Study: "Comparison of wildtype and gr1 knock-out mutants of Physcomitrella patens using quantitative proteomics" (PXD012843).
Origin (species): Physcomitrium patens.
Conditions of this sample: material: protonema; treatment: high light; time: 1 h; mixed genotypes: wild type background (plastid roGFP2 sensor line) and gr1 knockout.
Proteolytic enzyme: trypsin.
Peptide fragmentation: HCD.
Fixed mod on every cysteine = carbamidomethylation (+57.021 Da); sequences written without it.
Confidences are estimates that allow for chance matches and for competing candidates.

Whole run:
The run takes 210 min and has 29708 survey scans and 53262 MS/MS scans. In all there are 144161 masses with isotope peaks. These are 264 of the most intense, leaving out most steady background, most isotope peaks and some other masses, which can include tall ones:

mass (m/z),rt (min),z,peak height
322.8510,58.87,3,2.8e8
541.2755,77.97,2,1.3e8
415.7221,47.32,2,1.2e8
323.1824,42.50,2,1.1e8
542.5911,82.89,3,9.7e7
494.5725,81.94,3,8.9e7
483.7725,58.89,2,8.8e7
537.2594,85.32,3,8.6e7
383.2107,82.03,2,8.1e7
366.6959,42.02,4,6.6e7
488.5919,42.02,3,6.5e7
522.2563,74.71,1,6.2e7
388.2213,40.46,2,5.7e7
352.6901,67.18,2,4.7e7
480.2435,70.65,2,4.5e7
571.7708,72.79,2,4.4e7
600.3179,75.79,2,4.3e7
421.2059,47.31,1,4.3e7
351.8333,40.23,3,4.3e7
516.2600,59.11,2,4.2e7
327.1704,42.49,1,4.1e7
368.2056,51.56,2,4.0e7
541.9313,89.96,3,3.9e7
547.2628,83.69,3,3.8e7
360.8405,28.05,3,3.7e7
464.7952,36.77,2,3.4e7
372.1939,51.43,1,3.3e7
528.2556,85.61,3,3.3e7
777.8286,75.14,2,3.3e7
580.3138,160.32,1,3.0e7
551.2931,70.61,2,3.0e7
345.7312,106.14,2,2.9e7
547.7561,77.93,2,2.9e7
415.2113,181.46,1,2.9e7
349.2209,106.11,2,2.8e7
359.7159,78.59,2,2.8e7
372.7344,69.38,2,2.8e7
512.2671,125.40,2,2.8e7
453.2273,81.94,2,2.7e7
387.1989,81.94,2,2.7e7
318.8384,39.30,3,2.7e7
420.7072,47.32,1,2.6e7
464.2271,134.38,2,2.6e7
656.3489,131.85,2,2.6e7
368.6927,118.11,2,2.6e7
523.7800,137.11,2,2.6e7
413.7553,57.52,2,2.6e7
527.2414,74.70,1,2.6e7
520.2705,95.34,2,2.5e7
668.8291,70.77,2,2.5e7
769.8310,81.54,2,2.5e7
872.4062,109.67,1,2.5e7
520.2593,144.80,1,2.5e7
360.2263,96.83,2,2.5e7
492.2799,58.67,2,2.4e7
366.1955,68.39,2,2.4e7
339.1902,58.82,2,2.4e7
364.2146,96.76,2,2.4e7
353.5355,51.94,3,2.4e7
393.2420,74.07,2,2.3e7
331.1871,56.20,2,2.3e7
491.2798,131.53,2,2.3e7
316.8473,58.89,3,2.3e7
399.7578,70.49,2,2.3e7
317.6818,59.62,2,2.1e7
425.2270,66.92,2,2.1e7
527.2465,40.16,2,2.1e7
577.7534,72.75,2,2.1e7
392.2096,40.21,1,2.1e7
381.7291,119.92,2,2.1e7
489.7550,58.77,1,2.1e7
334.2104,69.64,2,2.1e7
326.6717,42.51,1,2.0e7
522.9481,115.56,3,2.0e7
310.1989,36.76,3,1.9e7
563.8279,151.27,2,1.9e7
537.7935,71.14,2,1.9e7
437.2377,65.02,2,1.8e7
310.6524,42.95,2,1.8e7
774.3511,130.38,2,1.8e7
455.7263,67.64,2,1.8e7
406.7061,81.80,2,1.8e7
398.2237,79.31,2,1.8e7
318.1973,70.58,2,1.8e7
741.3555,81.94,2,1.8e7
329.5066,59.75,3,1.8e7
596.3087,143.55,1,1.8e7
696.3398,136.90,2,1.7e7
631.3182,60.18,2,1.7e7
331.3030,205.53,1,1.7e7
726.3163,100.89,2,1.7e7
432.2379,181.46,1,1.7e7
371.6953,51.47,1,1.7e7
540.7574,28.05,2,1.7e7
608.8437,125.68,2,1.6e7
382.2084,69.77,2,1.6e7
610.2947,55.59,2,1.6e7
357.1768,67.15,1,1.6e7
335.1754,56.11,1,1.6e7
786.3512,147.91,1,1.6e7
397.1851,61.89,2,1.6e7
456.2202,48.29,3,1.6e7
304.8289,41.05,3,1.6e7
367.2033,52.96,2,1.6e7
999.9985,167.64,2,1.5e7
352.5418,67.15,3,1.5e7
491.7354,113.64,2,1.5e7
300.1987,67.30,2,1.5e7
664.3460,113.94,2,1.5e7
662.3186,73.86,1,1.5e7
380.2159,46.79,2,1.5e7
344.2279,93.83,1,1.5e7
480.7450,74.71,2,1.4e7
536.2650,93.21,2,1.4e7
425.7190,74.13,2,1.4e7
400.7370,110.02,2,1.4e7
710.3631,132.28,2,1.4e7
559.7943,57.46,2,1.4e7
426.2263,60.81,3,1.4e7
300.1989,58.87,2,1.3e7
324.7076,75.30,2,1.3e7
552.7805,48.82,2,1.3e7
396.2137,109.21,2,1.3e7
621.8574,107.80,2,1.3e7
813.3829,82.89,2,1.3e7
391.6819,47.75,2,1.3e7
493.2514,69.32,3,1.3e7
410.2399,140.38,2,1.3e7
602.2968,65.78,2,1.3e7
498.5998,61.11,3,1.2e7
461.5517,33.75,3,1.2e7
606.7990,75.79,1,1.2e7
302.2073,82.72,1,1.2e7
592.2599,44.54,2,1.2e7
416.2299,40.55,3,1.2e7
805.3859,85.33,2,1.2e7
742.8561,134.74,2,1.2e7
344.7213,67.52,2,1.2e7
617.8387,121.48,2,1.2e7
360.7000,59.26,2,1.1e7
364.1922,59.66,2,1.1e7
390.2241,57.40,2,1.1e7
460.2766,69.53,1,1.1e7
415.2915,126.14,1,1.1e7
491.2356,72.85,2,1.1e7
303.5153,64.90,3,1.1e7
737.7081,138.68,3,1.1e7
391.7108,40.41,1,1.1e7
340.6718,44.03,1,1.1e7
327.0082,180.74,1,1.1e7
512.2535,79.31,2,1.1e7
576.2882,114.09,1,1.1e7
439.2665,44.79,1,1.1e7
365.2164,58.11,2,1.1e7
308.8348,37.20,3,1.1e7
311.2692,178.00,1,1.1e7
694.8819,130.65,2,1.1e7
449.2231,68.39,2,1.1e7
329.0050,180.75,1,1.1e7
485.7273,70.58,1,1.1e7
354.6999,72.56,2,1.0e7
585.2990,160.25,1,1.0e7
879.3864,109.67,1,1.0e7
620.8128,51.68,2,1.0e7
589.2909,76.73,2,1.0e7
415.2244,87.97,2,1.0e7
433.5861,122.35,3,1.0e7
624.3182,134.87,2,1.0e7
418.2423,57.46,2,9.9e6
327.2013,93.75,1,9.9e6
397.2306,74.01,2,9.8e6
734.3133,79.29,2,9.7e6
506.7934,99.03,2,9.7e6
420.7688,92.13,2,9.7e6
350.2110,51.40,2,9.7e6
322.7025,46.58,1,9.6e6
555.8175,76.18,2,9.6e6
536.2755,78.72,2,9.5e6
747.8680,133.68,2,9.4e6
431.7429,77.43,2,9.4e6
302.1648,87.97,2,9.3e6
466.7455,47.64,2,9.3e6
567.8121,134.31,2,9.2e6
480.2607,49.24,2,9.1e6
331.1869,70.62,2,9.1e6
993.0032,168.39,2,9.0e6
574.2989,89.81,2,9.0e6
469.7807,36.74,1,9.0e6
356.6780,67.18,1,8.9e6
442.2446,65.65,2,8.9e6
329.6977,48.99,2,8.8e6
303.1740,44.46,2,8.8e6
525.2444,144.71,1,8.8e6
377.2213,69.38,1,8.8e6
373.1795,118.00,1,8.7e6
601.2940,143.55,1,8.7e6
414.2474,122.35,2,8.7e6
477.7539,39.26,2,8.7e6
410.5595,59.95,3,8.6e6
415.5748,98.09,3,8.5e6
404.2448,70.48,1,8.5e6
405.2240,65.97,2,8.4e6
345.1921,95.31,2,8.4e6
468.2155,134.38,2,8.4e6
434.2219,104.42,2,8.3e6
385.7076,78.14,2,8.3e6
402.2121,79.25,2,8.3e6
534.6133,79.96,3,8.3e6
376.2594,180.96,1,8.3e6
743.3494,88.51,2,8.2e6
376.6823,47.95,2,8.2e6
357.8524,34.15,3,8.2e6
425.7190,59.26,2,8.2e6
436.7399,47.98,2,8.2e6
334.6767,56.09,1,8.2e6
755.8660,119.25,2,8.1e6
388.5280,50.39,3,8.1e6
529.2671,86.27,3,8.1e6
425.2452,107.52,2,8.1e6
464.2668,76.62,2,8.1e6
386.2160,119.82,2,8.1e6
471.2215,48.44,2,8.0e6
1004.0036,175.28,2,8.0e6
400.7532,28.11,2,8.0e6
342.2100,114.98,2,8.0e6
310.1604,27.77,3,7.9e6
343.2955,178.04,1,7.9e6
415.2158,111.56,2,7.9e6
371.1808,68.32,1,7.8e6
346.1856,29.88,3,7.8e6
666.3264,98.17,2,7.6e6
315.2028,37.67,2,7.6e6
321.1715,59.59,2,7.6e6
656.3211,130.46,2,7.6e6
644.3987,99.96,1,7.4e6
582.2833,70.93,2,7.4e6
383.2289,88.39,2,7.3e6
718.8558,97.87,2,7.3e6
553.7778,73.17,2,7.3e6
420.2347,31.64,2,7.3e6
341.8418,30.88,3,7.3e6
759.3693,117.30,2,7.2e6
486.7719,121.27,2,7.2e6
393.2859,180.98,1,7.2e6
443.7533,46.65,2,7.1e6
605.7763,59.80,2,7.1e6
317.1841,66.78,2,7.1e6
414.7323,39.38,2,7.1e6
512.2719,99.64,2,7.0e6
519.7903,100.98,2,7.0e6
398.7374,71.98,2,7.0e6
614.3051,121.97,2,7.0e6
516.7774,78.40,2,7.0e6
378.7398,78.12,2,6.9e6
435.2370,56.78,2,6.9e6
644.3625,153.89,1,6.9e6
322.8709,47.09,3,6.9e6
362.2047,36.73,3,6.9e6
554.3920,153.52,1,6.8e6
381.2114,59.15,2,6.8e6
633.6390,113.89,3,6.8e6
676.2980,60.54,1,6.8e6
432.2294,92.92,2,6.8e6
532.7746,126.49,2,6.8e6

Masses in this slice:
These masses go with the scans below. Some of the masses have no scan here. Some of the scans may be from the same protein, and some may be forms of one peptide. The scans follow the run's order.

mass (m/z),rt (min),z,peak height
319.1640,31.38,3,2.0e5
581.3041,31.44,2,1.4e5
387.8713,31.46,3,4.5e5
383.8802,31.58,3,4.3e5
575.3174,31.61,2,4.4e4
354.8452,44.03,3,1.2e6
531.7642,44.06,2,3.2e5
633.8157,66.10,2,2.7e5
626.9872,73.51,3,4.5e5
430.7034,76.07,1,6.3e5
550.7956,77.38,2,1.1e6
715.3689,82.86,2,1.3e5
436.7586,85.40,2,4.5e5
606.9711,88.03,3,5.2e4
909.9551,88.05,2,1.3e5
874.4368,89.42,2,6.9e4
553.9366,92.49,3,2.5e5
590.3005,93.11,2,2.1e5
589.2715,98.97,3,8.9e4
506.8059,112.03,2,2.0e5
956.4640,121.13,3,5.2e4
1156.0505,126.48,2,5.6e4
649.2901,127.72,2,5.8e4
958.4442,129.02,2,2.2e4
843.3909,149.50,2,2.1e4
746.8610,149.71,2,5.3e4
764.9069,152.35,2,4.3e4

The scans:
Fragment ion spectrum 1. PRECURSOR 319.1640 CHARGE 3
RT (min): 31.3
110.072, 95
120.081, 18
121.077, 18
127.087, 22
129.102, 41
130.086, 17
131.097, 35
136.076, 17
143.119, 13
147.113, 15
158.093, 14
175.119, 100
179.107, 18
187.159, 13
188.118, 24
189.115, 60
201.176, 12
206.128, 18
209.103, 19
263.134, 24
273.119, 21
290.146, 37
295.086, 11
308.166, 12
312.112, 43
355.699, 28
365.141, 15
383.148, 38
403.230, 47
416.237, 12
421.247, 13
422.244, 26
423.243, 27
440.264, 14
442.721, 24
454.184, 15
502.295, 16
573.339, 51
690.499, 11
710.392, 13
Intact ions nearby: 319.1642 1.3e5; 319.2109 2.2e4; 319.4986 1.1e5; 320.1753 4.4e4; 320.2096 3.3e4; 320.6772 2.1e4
Best hit: MNHAIDVR (80%); MNHAIVDR (20%)
The order of two neighbouring residues is in doubt.
Explained peaks, assuming the first: 175.12 y1 | 110.07 immonium H | 573.34 y5 | 383.15 b3 | 355.70 y6^2+ | 502.30 y4 | 365.14 b3-18 | 454.18 b4 | 158.09 y1-17 | 710.39 y6

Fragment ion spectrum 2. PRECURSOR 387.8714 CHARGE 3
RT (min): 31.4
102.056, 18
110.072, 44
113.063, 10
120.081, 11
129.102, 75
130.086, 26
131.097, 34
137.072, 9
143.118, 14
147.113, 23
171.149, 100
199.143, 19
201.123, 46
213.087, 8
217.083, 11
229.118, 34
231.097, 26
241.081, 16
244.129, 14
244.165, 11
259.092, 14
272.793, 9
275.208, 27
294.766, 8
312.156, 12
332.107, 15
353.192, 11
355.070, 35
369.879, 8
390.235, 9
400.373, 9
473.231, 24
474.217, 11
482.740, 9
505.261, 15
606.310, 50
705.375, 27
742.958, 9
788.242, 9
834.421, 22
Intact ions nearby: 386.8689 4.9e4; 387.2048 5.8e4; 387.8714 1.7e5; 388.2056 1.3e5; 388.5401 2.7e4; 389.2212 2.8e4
Best hit: VVEEVTDDKK (99%)
Explained peaks: 171.15 a2 | 129.10 y1-18 | 606.31 y5 | 201.12 internal-VT | 229.12 internal-VE | 275.21 y2 | 705.38 y6 | 231.10 internal-EE-28 | 130.09 y1-17 | 473.23 y8-18^2+ | 147.11 y1 | 834.42 y7 | 199.14 b2 | 102.06 immonium E | 241.08 internal-EE-18 | 332.11 internal-TDD | 505.26 y4 | 259.09 internal-EE | 244.13 y4-18^2+ | 217.08 internal-TD | 353.19 y6^2+ | 390.24 y3

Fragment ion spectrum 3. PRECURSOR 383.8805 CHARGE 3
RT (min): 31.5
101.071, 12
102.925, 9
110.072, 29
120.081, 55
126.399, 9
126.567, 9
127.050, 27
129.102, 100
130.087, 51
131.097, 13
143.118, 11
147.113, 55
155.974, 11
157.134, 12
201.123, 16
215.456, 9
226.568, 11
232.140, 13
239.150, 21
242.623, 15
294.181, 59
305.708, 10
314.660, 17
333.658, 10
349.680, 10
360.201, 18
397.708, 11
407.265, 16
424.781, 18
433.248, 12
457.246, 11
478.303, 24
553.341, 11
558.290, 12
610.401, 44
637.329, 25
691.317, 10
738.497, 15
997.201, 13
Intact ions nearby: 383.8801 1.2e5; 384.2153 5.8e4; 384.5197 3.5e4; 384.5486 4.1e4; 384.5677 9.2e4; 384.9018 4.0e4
Best hit: KKEDGNALFK (99%)
Explained peaks: 129.10 b2^2+ | 294.18 y2 | 120.08 immonium F | 147.11 y1 | 130.09 y1-17 | 478.30 y4 | 407.27 y3 | 242.62 b4-17^2+ | 558.29 b5

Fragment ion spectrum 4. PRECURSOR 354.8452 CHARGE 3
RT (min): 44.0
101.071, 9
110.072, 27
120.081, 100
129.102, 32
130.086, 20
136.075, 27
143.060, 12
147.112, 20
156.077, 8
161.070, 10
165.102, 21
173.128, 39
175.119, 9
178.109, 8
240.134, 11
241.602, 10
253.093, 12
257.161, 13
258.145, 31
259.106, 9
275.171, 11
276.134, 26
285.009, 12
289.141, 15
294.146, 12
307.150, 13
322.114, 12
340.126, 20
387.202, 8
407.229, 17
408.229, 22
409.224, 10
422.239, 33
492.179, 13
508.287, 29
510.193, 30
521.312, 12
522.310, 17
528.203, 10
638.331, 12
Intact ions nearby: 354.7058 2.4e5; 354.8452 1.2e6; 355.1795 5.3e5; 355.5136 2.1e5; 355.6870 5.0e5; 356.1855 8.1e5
Best hit: SDHSTLFQK (99%)
Explained peaks: 120.08 immonium F | 422.24 y3 | 129.10 y1-18 | 258.15 y2-17 | 510.19 b5-18 | 110.07 immonium H | 276.13 internal-FQ | 147.11 y1 | 130.09 y1-17 | 340.13 b3 | 257.16 y2-18 | 253.09 internal-DH | 322.11 b3-18 | 275.17 y2 | 528.20 b5 | 101.07 immonium Q

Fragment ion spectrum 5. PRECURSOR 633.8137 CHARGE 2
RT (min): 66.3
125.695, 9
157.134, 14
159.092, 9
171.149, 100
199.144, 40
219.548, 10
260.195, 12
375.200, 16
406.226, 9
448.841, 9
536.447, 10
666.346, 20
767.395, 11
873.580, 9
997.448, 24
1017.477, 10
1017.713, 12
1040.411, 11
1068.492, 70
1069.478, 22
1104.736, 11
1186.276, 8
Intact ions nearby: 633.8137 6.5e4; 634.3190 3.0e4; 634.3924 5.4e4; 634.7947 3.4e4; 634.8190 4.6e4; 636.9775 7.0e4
Best hit: VVADDTPYTSAK (90%)
Explained peaks: 171.15 a2 | 1068.49 y10 | 199.14 b2 | 997.45 y9 | 666.35 y6 | 375.20 y7-18^2+ | 767.40 y7 | 406.23 y4

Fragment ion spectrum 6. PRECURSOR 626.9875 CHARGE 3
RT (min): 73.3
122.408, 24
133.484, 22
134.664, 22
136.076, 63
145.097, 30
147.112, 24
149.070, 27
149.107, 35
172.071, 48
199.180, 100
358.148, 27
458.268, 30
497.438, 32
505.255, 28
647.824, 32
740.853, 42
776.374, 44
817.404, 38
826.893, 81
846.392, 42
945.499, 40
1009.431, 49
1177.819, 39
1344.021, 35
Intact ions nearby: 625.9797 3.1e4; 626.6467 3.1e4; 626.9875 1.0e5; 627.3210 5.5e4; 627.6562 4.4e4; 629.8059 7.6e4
Best hit: ILTAGEGYEKPNDGSTVK (90%)
Explained peaks: 199.18 a2 | 826.89 y16^2+ | 136.08 immonium Y | 776.37 y15^2+ | 740.85 y14^2+ | 945.50 y9 | 817.40 y8 | 647.82 y12^2+ | 147.11 y1

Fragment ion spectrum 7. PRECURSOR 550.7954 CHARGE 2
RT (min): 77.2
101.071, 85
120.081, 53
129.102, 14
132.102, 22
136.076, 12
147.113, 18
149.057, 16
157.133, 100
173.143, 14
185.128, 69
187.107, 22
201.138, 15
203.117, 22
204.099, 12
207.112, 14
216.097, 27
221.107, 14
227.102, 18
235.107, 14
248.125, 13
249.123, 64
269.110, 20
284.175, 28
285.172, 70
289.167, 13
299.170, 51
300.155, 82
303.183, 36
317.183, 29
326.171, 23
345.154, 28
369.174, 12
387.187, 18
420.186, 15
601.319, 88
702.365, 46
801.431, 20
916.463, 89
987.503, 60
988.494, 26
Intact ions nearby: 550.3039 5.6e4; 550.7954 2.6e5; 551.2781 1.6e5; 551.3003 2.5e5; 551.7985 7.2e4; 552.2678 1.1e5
Best hit: IADVTPEVEK (99%)
Explained peaks: 157.13 a2 | 916.46 y8 | 601.32 y5 | 300.16 b3 | 185.13 b2 | 987.50 y9 | 702.37 y6 | 326.17 internal-PEV | 801.43 y7 | 227.10 internal-PE | 147.11 y1 | 387.19 internal-ADVT | 129.10 y1-18

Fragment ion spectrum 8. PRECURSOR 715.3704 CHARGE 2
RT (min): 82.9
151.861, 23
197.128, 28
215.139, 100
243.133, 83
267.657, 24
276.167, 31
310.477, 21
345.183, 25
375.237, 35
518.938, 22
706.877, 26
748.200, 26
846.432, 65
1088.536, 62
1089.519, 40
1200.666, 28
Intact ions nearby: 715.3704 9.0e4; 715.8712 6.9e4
Best hit: ELVNQNEEVVTR (90%)
Explained peaks: 215.14 a2 | 243.13 b2 | 846.43 y7 | 1088.54 y9 | 375.24 y3 | 276.17 y2

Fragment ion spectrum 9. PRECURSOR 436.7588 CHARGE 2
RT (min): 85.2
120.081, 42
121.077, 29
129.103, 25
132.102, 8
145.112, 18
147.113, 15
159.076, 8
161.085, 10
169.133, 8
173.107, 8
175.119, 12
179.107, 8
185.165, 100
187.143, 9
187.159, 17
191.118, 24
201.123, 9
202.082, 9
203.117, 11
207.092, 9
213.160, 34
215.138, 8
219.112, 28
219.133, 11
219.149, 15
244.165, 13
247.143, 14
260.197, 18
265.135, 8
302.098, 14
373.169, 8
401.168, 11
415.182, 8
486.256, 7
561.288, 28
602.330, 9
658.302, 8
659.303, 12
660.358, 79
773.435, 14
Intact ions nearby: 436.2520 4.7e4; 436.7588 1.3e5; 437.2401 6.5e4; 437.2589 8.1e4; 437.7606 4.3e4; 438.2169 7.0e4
Best hit: VLVGDELK (99%)
Explained peaks: 185.17 a2 | 660.36 y6 | 213.16 b2 | 561.29 y5 | 129.10 y1-18 | 260.20 y2 | 147.11 y1 | 773.44 y7 | 302.10 internal-GDE | 401.17 internal-VGDE | 415.18 internal-GDEL | 486.26 y4-18

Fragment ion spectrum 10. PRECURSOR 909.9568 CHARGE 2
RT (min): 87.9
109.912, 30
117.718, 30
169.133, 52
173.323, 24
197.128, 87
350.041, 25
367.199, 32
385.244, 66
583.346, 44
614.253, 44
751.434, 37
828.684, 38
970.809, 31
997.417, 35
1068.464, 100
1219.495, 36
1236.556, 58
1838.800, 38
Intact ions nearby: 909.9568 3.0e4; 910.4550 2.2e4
Best hit: NSSHSTPQSAAPAPTPVVA (90%)
Explained peaks: 1068.46 b11 | 197.13 internal-PV | 385.24 y4 | 1236.56 b13 | 169.13 internal-PV-28 | 614.25 b6 | 583.35 y6 | 751.43 y8 | 367.20 internal-PAPT

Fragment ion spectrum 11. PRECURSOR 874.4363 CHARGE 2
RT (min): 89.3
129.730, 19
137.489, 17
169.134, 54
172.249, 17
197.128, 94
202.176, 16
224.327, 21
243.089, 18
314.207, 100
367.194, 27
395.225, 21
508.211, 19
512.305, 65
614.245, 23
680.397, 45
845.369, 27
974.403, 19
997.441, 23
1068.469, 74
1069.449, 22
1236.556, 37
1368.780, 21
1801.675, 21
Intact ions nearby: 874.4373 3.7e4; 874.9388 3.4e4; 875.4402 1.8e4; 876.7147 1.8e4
Against scan 10, this peptide measures about 71.04 Da lighter. The peaks in common include that scan's b6, b11 and b13. Moved by the same mass: scan 10's y4 to 314.21 (y3 here), y6 to 512.31 (y5 here), y8 to 680.40 (y7 here).
Best hit: NSSHSTPQSAAPAPTPVV (90%)
Explained peaks: 314.21 y3 | 197.13 internal-PV | 1068.47 b11 | 512.31 y5 | 169.13 internal-PV-28 | 680.40 y7 | 1236.56 b13 | 367.19 internal-PAPT | 997.44 b10 | 614.25 b6 | 395.23 internal-PTPV

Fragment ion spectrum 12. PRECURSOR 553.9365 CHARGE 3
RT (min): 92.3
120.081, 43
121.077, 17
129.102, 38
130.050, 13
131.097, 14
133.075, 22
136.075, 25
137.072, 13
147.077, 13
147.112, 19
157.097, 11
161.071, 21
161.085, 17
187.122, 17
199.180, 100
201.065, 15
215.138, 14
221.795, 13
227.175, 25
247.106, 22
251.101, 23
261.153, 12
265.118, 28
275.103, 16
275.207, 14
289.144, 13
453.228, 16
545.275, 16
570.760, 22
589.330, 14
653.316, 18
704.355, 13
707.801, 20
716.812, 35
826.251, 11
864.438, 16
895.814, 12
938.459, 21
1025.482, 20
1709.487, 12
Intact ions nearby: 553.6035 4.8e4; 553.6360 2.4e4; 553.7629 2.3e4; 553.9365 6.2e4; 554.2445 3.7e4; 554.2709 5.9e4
Best hit: LIEYDSSFDDAQKK with an M+1 precursor (99%)
Explained peaks: 199.18 a2 | 120.08 immonium F | 129.10 y1-18 | 716.81 y12^2+ | 227.18 b2 | 136.08 immonium Y | 570.76 y10^2+ | 938.46 y8 | 1025.48 y9 | 707.80 y12-18^2+ | 147.11 y1 | 275.21 y2 | 589.33 y5 | 704.36 y6

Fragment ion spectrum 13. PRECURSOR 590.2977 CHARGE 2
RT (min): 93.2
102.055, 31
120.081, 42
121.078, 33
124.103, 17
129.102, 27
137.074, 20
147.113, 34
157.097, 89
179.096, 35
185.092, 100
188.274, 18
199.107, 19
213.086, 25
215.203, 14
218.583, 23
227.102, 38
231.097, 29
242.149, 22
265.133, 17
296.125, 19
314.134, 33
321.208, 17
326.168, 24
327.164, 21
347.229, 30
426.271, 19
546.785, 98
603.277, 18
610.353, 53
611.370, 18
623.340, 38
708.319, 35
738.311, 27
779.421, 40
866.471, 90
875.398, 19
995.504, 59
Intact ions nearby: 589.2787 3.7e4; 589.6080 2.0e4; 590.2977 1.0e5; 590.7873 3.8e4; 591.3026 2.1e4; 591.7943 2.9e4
Best hit: SPESGVEFTVK (99%)
Explained peaks: 185.09 b2 | 546.79 y10^2+ | 866.47 y8 | 157.10 a2 | 995.50 y9 | 120.08 immonium F | 779.42 y7 | 227.10 internal-PE | 623.34 y5 | 147.11 y1 | 314.13 b3 | 102.06 immonium E | 347.23 y3 | 129.10 y1-18 | 199.11 internal-PE-28 | 296.13 b3-18

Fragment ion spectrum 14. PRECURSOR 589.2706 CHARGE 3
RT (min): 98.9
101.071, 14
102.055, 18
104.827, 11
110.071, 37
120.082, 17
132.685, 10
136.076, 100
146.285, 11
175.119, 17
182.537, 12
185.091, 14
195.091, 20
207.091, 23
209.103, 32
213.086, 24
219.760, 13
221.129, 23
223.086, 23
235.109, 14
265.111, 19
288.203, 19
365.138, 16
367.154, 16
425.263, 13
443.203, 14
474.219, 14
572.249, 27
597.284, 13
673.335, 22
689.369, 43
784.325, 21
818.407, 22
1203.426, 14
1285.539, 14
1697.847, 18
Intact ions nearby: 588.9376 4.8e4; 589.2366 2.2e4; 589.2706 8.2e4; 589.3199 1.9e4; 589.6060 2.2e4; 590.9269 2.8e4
Best hit: HAYAEPDYETYLHR with an M+1 precursor (99%)
Explained peaks: 136.08 immonium Y | 689.37 y5 | 110.07 immonium H | 209.10 b2 | 572.25 b5 | 213.09 internal-PD | 818.41 y6 | 784.33 b7 | 102.06 immonium E | 175.12 y1 | 235.11 internal-AY | 443.20 b4 | 185.09 internal-PD-28 | 425.26 y3 | 597.28 y9^2+

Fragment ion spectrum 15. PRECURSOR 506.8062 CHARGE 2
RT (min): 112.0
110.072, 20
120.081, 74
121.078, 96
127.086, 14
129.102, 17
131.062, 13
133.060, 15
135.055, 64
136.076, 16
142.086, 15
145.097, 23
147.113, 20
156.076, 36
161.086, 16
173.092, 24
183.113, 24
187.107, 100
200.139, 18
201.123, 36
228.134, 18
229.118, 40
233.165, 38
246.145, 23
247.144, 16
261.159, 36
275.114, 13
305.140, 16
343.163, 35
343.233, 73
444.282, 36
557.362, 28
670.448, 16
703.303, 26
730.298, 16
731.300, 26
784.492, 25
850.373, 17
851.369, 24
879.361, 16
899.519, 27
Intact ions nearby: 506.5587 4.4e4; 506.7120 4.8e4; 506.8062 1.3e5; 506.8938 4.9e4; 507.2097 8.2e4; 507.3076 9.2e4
Best hit: LDNILTPVK (99%)
Explained peaks: 343.23 y3 | 229.12 b2 | 201.12 a2 | 444.28 y4 | 343.16 b3 | 557.36 y5 | 899.52 y8 | 784.49 y7 | 147.11 y1 | 129.10 y1-18 | 670.45 y6

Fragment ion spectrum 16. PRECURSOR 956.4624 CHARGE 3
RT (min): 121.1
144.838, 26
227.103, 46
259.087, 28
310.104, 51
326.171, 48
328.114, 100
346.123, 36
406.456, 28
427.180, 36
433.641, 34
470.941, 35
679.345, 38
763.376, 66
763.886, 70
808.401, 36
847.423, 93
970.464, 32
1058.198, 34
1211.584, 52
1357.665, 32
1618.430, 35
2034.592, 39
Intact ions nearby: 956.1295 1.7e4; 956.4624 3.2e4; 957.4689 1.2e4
Best hit: EESVPEVASASSPAPAPMAEEPKAEEVK with an M+1 precursor (60%)
Explained peaks: 328.11 b3-18 | 847.42 y16^2+ | 763.38 y14^2+ | 1211.58 y24^2+ | 326.17 internal-VPE | 227.10 internal-PE | 679.35 y12^2+ | 346.12 b3 | 427.18 b4-18 | 1357.67 y12

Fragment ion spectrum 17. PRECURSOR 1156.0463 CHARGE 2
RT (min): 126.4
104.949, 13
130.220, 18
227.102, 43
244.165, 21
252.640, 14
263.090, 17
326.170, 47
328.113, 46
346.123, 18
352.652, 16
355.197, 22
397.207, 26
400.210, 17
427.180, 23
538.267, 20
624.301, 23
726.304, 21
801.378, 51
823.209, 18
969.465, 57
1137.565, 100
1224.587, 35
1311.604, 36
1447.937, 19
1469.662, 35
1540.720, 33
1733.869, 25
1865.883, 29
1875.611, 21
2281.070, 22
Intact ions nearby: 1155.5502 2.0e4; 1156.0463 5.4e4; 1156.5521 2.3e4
Best hit: EESVPEVASASSPAPAPMAEEPK with an M+1 precursor (90%)
Explained peaks: 1137.57 y11 | 969.47 y9 | 801.38 y7 | 326.17 internal-VPE | 328.11 b3-18 | 227.10 internal-PE | 1224.59 y12 | 1540.72 y16 | 1865.88 y19 | 397.21 internal-PEVA | 427.18 b4-18 | 355.20 y3-18 | 244.17 y2 | 346.12 b3

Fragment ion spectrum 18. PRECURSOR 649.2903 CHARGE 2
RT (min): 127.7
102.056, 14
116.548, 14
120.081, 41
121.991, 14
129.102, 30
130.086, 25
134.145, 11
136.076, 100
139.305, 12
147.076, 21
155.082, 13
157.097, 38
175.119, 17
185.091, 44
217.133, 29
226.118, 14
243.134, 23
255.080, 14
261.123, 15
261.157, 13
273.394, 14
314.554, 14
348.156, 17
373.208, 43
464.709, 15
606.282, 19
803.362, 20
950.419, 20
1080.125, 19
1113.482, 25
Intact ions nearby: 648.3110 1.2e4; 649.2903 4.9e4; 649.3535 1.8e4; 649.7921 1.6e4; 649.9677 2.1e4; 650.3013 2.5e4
Best hit: SPYFWDEPEK (90%)
Explained peaks: 136.08 immonium Y | 185.09 b2 | 373.21 y3 | 120.08 immonium F | 157.10 a2 | 129.10 y1-18 | 130.09 y1-17 | 1113.48 y8 | 950.42 y7 | 803.36 y6 | 348.16 b3 | 261.12 internal-PY | 102.06 immonium E

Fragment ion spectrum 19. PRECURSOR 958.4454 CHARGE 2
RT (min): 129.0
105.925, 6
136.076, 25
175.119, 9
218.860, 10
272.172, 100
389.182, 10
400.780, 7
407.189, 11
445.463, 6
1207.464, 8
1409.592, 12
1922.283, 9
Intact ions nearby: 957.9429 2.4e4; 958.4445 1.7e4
Best hit: VGYSVDDGQETTYLDPR with an M+1 precursor (90%)
Explained peaks: 272.17 y2 | 136.08 immonium Y | 1409.59 y12 | 407.19 b4 | 389.18 b4-18 | 175.12 y1

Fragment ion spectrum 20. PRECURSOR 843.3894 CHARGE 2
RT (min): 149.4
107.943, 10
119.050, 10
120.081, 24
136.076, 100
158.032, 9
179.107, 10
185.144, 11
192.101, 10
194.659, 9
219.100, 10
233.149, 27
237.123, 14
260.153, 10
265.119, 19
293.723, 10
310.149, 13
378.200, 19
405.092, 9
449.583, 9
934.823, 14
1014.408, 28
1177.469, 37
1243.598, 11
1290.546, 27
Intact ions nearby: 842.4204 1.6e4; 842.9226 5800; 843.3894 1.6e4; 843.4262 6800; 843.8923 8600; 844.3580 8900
Best hit: ATHVCLDCGYIYTL (90%)
Explained peaks: 136.08 immonium Y | 1177.47 b10 | 1014.41 b9 | 1290.55 b11 | 233.15 y2 | 378.20 y3-18 | 265.12 internal-YT | 237.12 internal-YT-28 | 310.15 b3

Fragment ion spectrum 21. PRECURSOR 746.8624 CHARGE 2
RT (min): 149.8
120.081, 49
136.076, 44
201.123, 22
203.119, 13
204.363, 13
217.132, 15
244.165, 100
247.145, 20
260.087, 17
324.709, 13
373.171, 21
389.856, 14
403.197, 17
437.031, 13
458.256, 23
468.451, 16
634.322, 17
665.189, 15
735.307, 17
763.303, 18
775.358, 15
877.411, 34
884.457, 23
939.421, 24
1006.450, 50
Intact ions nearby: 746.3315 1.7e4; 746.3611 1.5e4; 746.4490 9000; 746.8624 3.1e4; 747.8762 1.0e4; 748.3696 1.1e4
Best hit: LSDGIEGWAGFDPK with an M+1 precursor (90%)
Explained peaks: 244.17 y2 | 1006.45 y9 | 120.08 immonium F | 877.41 y8 | 201.12 b2 | 373.17 b4 | 634.32 y6 | 260.09 internal-SDG

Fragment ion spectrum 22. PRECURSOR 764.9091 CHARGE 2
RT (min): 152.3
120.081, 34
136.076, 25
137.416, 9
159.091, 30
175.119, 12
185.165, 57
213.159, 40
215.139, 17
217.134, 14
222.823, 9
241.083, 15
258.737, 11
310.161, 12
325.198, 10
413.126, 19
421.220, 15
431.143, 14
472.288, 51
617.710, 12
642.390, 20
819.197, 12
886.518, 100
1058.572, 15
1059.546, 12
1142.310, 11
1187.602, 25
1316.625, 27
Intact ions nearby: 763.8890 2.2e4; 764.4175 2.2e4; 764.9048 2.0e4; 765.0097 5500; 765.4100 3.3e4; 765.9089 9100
Best hit: VLEEGDPFGLPTVR (99%)
Explained peaks: 886.52 y8 | 185.17 a2 | 472.29 y4 | 213.16 b2 | 120.08 immonium F | 1316.63 y12 | 1187.60 y11 | 642.39 y6 | 1058.57 y10 | 431.14 internal-EEGD | 175.12 y1

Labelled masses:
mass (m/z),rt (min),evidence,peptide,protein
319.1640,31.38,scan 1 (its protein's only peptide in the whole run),MNHAIDVR (uncertain),"Predicted protein (A9U4Z5), if the peptide is right (rests on one peptide)"
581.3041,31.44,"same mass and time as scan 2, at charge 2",VVEEVTDDKK,peptidylprolyl isomerase (A0A7I4BKQ2)
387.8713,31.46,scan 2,VVEEVTDDKK,peptidylprolyl isomerase (A0A7I4BKQ2)
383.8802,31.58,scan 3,KKEDGNALFK,peptidylprolyl isomerase (A0A7I4BKQ2)
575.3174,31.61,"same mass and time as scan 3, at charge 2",KKEDGNALFK,peptidylprolyl isomerase (A0A7I4BKQ2)
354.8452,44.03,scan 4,SDHSTLFQK,Uncharacterized protein (A9SVQ5)
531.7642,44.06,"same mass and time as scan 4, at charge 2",SDHSTLFQK,Uncharacterized protein (A9SVQ5)
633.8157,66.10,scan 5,VVADDTPYTSAK,RNA helicase (A0A2K1KBR9)
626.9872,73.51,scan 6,ILTAGEGYEKPNDGSTVK,peptidylprolyl isomerase (A0A7I4BKQ2)
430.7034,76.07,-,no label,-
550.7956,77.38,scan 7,IADVTPEVEK,Uncharacterized protein (A9SVQ5)
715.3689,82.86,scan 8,ELVNQNEEVVTR,RNA helicase (A0A2K1KBR9)
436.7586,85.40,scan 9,VLVGDELK,Uncharacterized protein (A0A2K1JV78)
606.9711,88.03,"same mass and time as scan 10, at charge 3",NSSHSTPQSAAPAPTPVVA,Uncharacterized protein (A9SVQ5)
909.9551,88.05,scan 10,NSSHSTPQSAAPAPTPVVA,Uncharacterized protein (A9SVQ5)
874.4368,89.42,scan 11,NSSHSTPQSAAPAPTPVV,Uncharacterized protein (A9SVQ5)
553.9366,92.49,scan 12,LIEYDSSFDDAQKK with an M+1 precursor,peptidylprolyl isomerase (A0A7I4BKQ2)
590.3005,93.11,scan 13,SPESGVEFTVK,peptidylprolyl isomerase (A0A7I4BKQ2)
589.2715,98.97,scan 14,HAYAEPDYETYLHR with an M+1 precursor,RNA helicase (A0A2K1KBR9)
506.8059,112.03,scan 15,LDNILTPVK,Uncharacterized protein (A0A2K1JV78)
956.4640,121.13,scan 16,EESVPEVASASSPAPAPMAEEPKAEEVK with an M+1 precursor (uncertain),"Uncharacterized protein (A9SVQ5), if the peptide is right"
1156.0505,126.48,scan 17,EESVPEVASASSPAPAPMAEEPK with an M+1 precursor,Uncharacterized protein (A9SVQ5)
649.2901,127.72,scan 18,SPYFWDEPEK,Cytochrome P450 (A9ST64)
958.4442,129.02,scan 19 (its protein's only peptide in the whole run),VGYSVDDGQETTYLDPR with an M+1 precursor,Phosphoglycerate kinase (A0A2K1JZ44) (rests on one peptide)
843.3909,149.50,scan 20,ATHVCLDCGYIYTL,Rubredoxin-like domain-containing protein (A0A2K1JZ67)
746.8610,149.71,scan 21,LSDGIEGWAGFDPK with an M+1 precursor,Cytochrome P450 (A9ST64)
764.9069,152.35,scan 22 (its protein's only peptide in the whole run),VLEEGDPFGLPTVR,Phosphoglycerate kinase (A0A2K1JZ44) (rests on one peptide)

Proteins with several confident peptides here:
- Scans 2, 3, 6, 12 and 13: 5 peptides of peptidylprolyl isomerase (LOC112296124, A0A7I4BKQ2). These scans cover residues 223-233, 295-304, 309-326, 434-443 and 460-473 of its 605 residues.
- Scans 4, 7, 10, 11 and 17: 5 peptides of Uncharacterized protein (LOC112275815, A9SVQ5). These scans cover residues 8-17, 19-41, 120-128 and 344-362 of its 365 residues. Scan 16 may belong here too.
- Scans 5, 8 and 14: 3 peptides of RNA helicase (LOC112285012, A0A2K1KBR9). These scans cover residues 74-85, 167-178 and 422-435 of its 493 residues.
- Scans 9 and 15: 2 peptides of Uncharacterized protein (PHYPA_015203, A0A2K1JV78). These scans cover residues 79-86 and 133-141 of its 148 residues.
- Scans 18 and 21: 2 peptides of Cytochrome P450 (LOC112281394, A9ST64). These scans cover residues 466-475 and 486-499 of its 586 residues.
- Scans 19 and 22: 2 peptides of Phosphoglycerate kinase (LOC112287890, A0A2K1JZ44). These scans cover residues 17-33 and 437-450 of its 474 residues.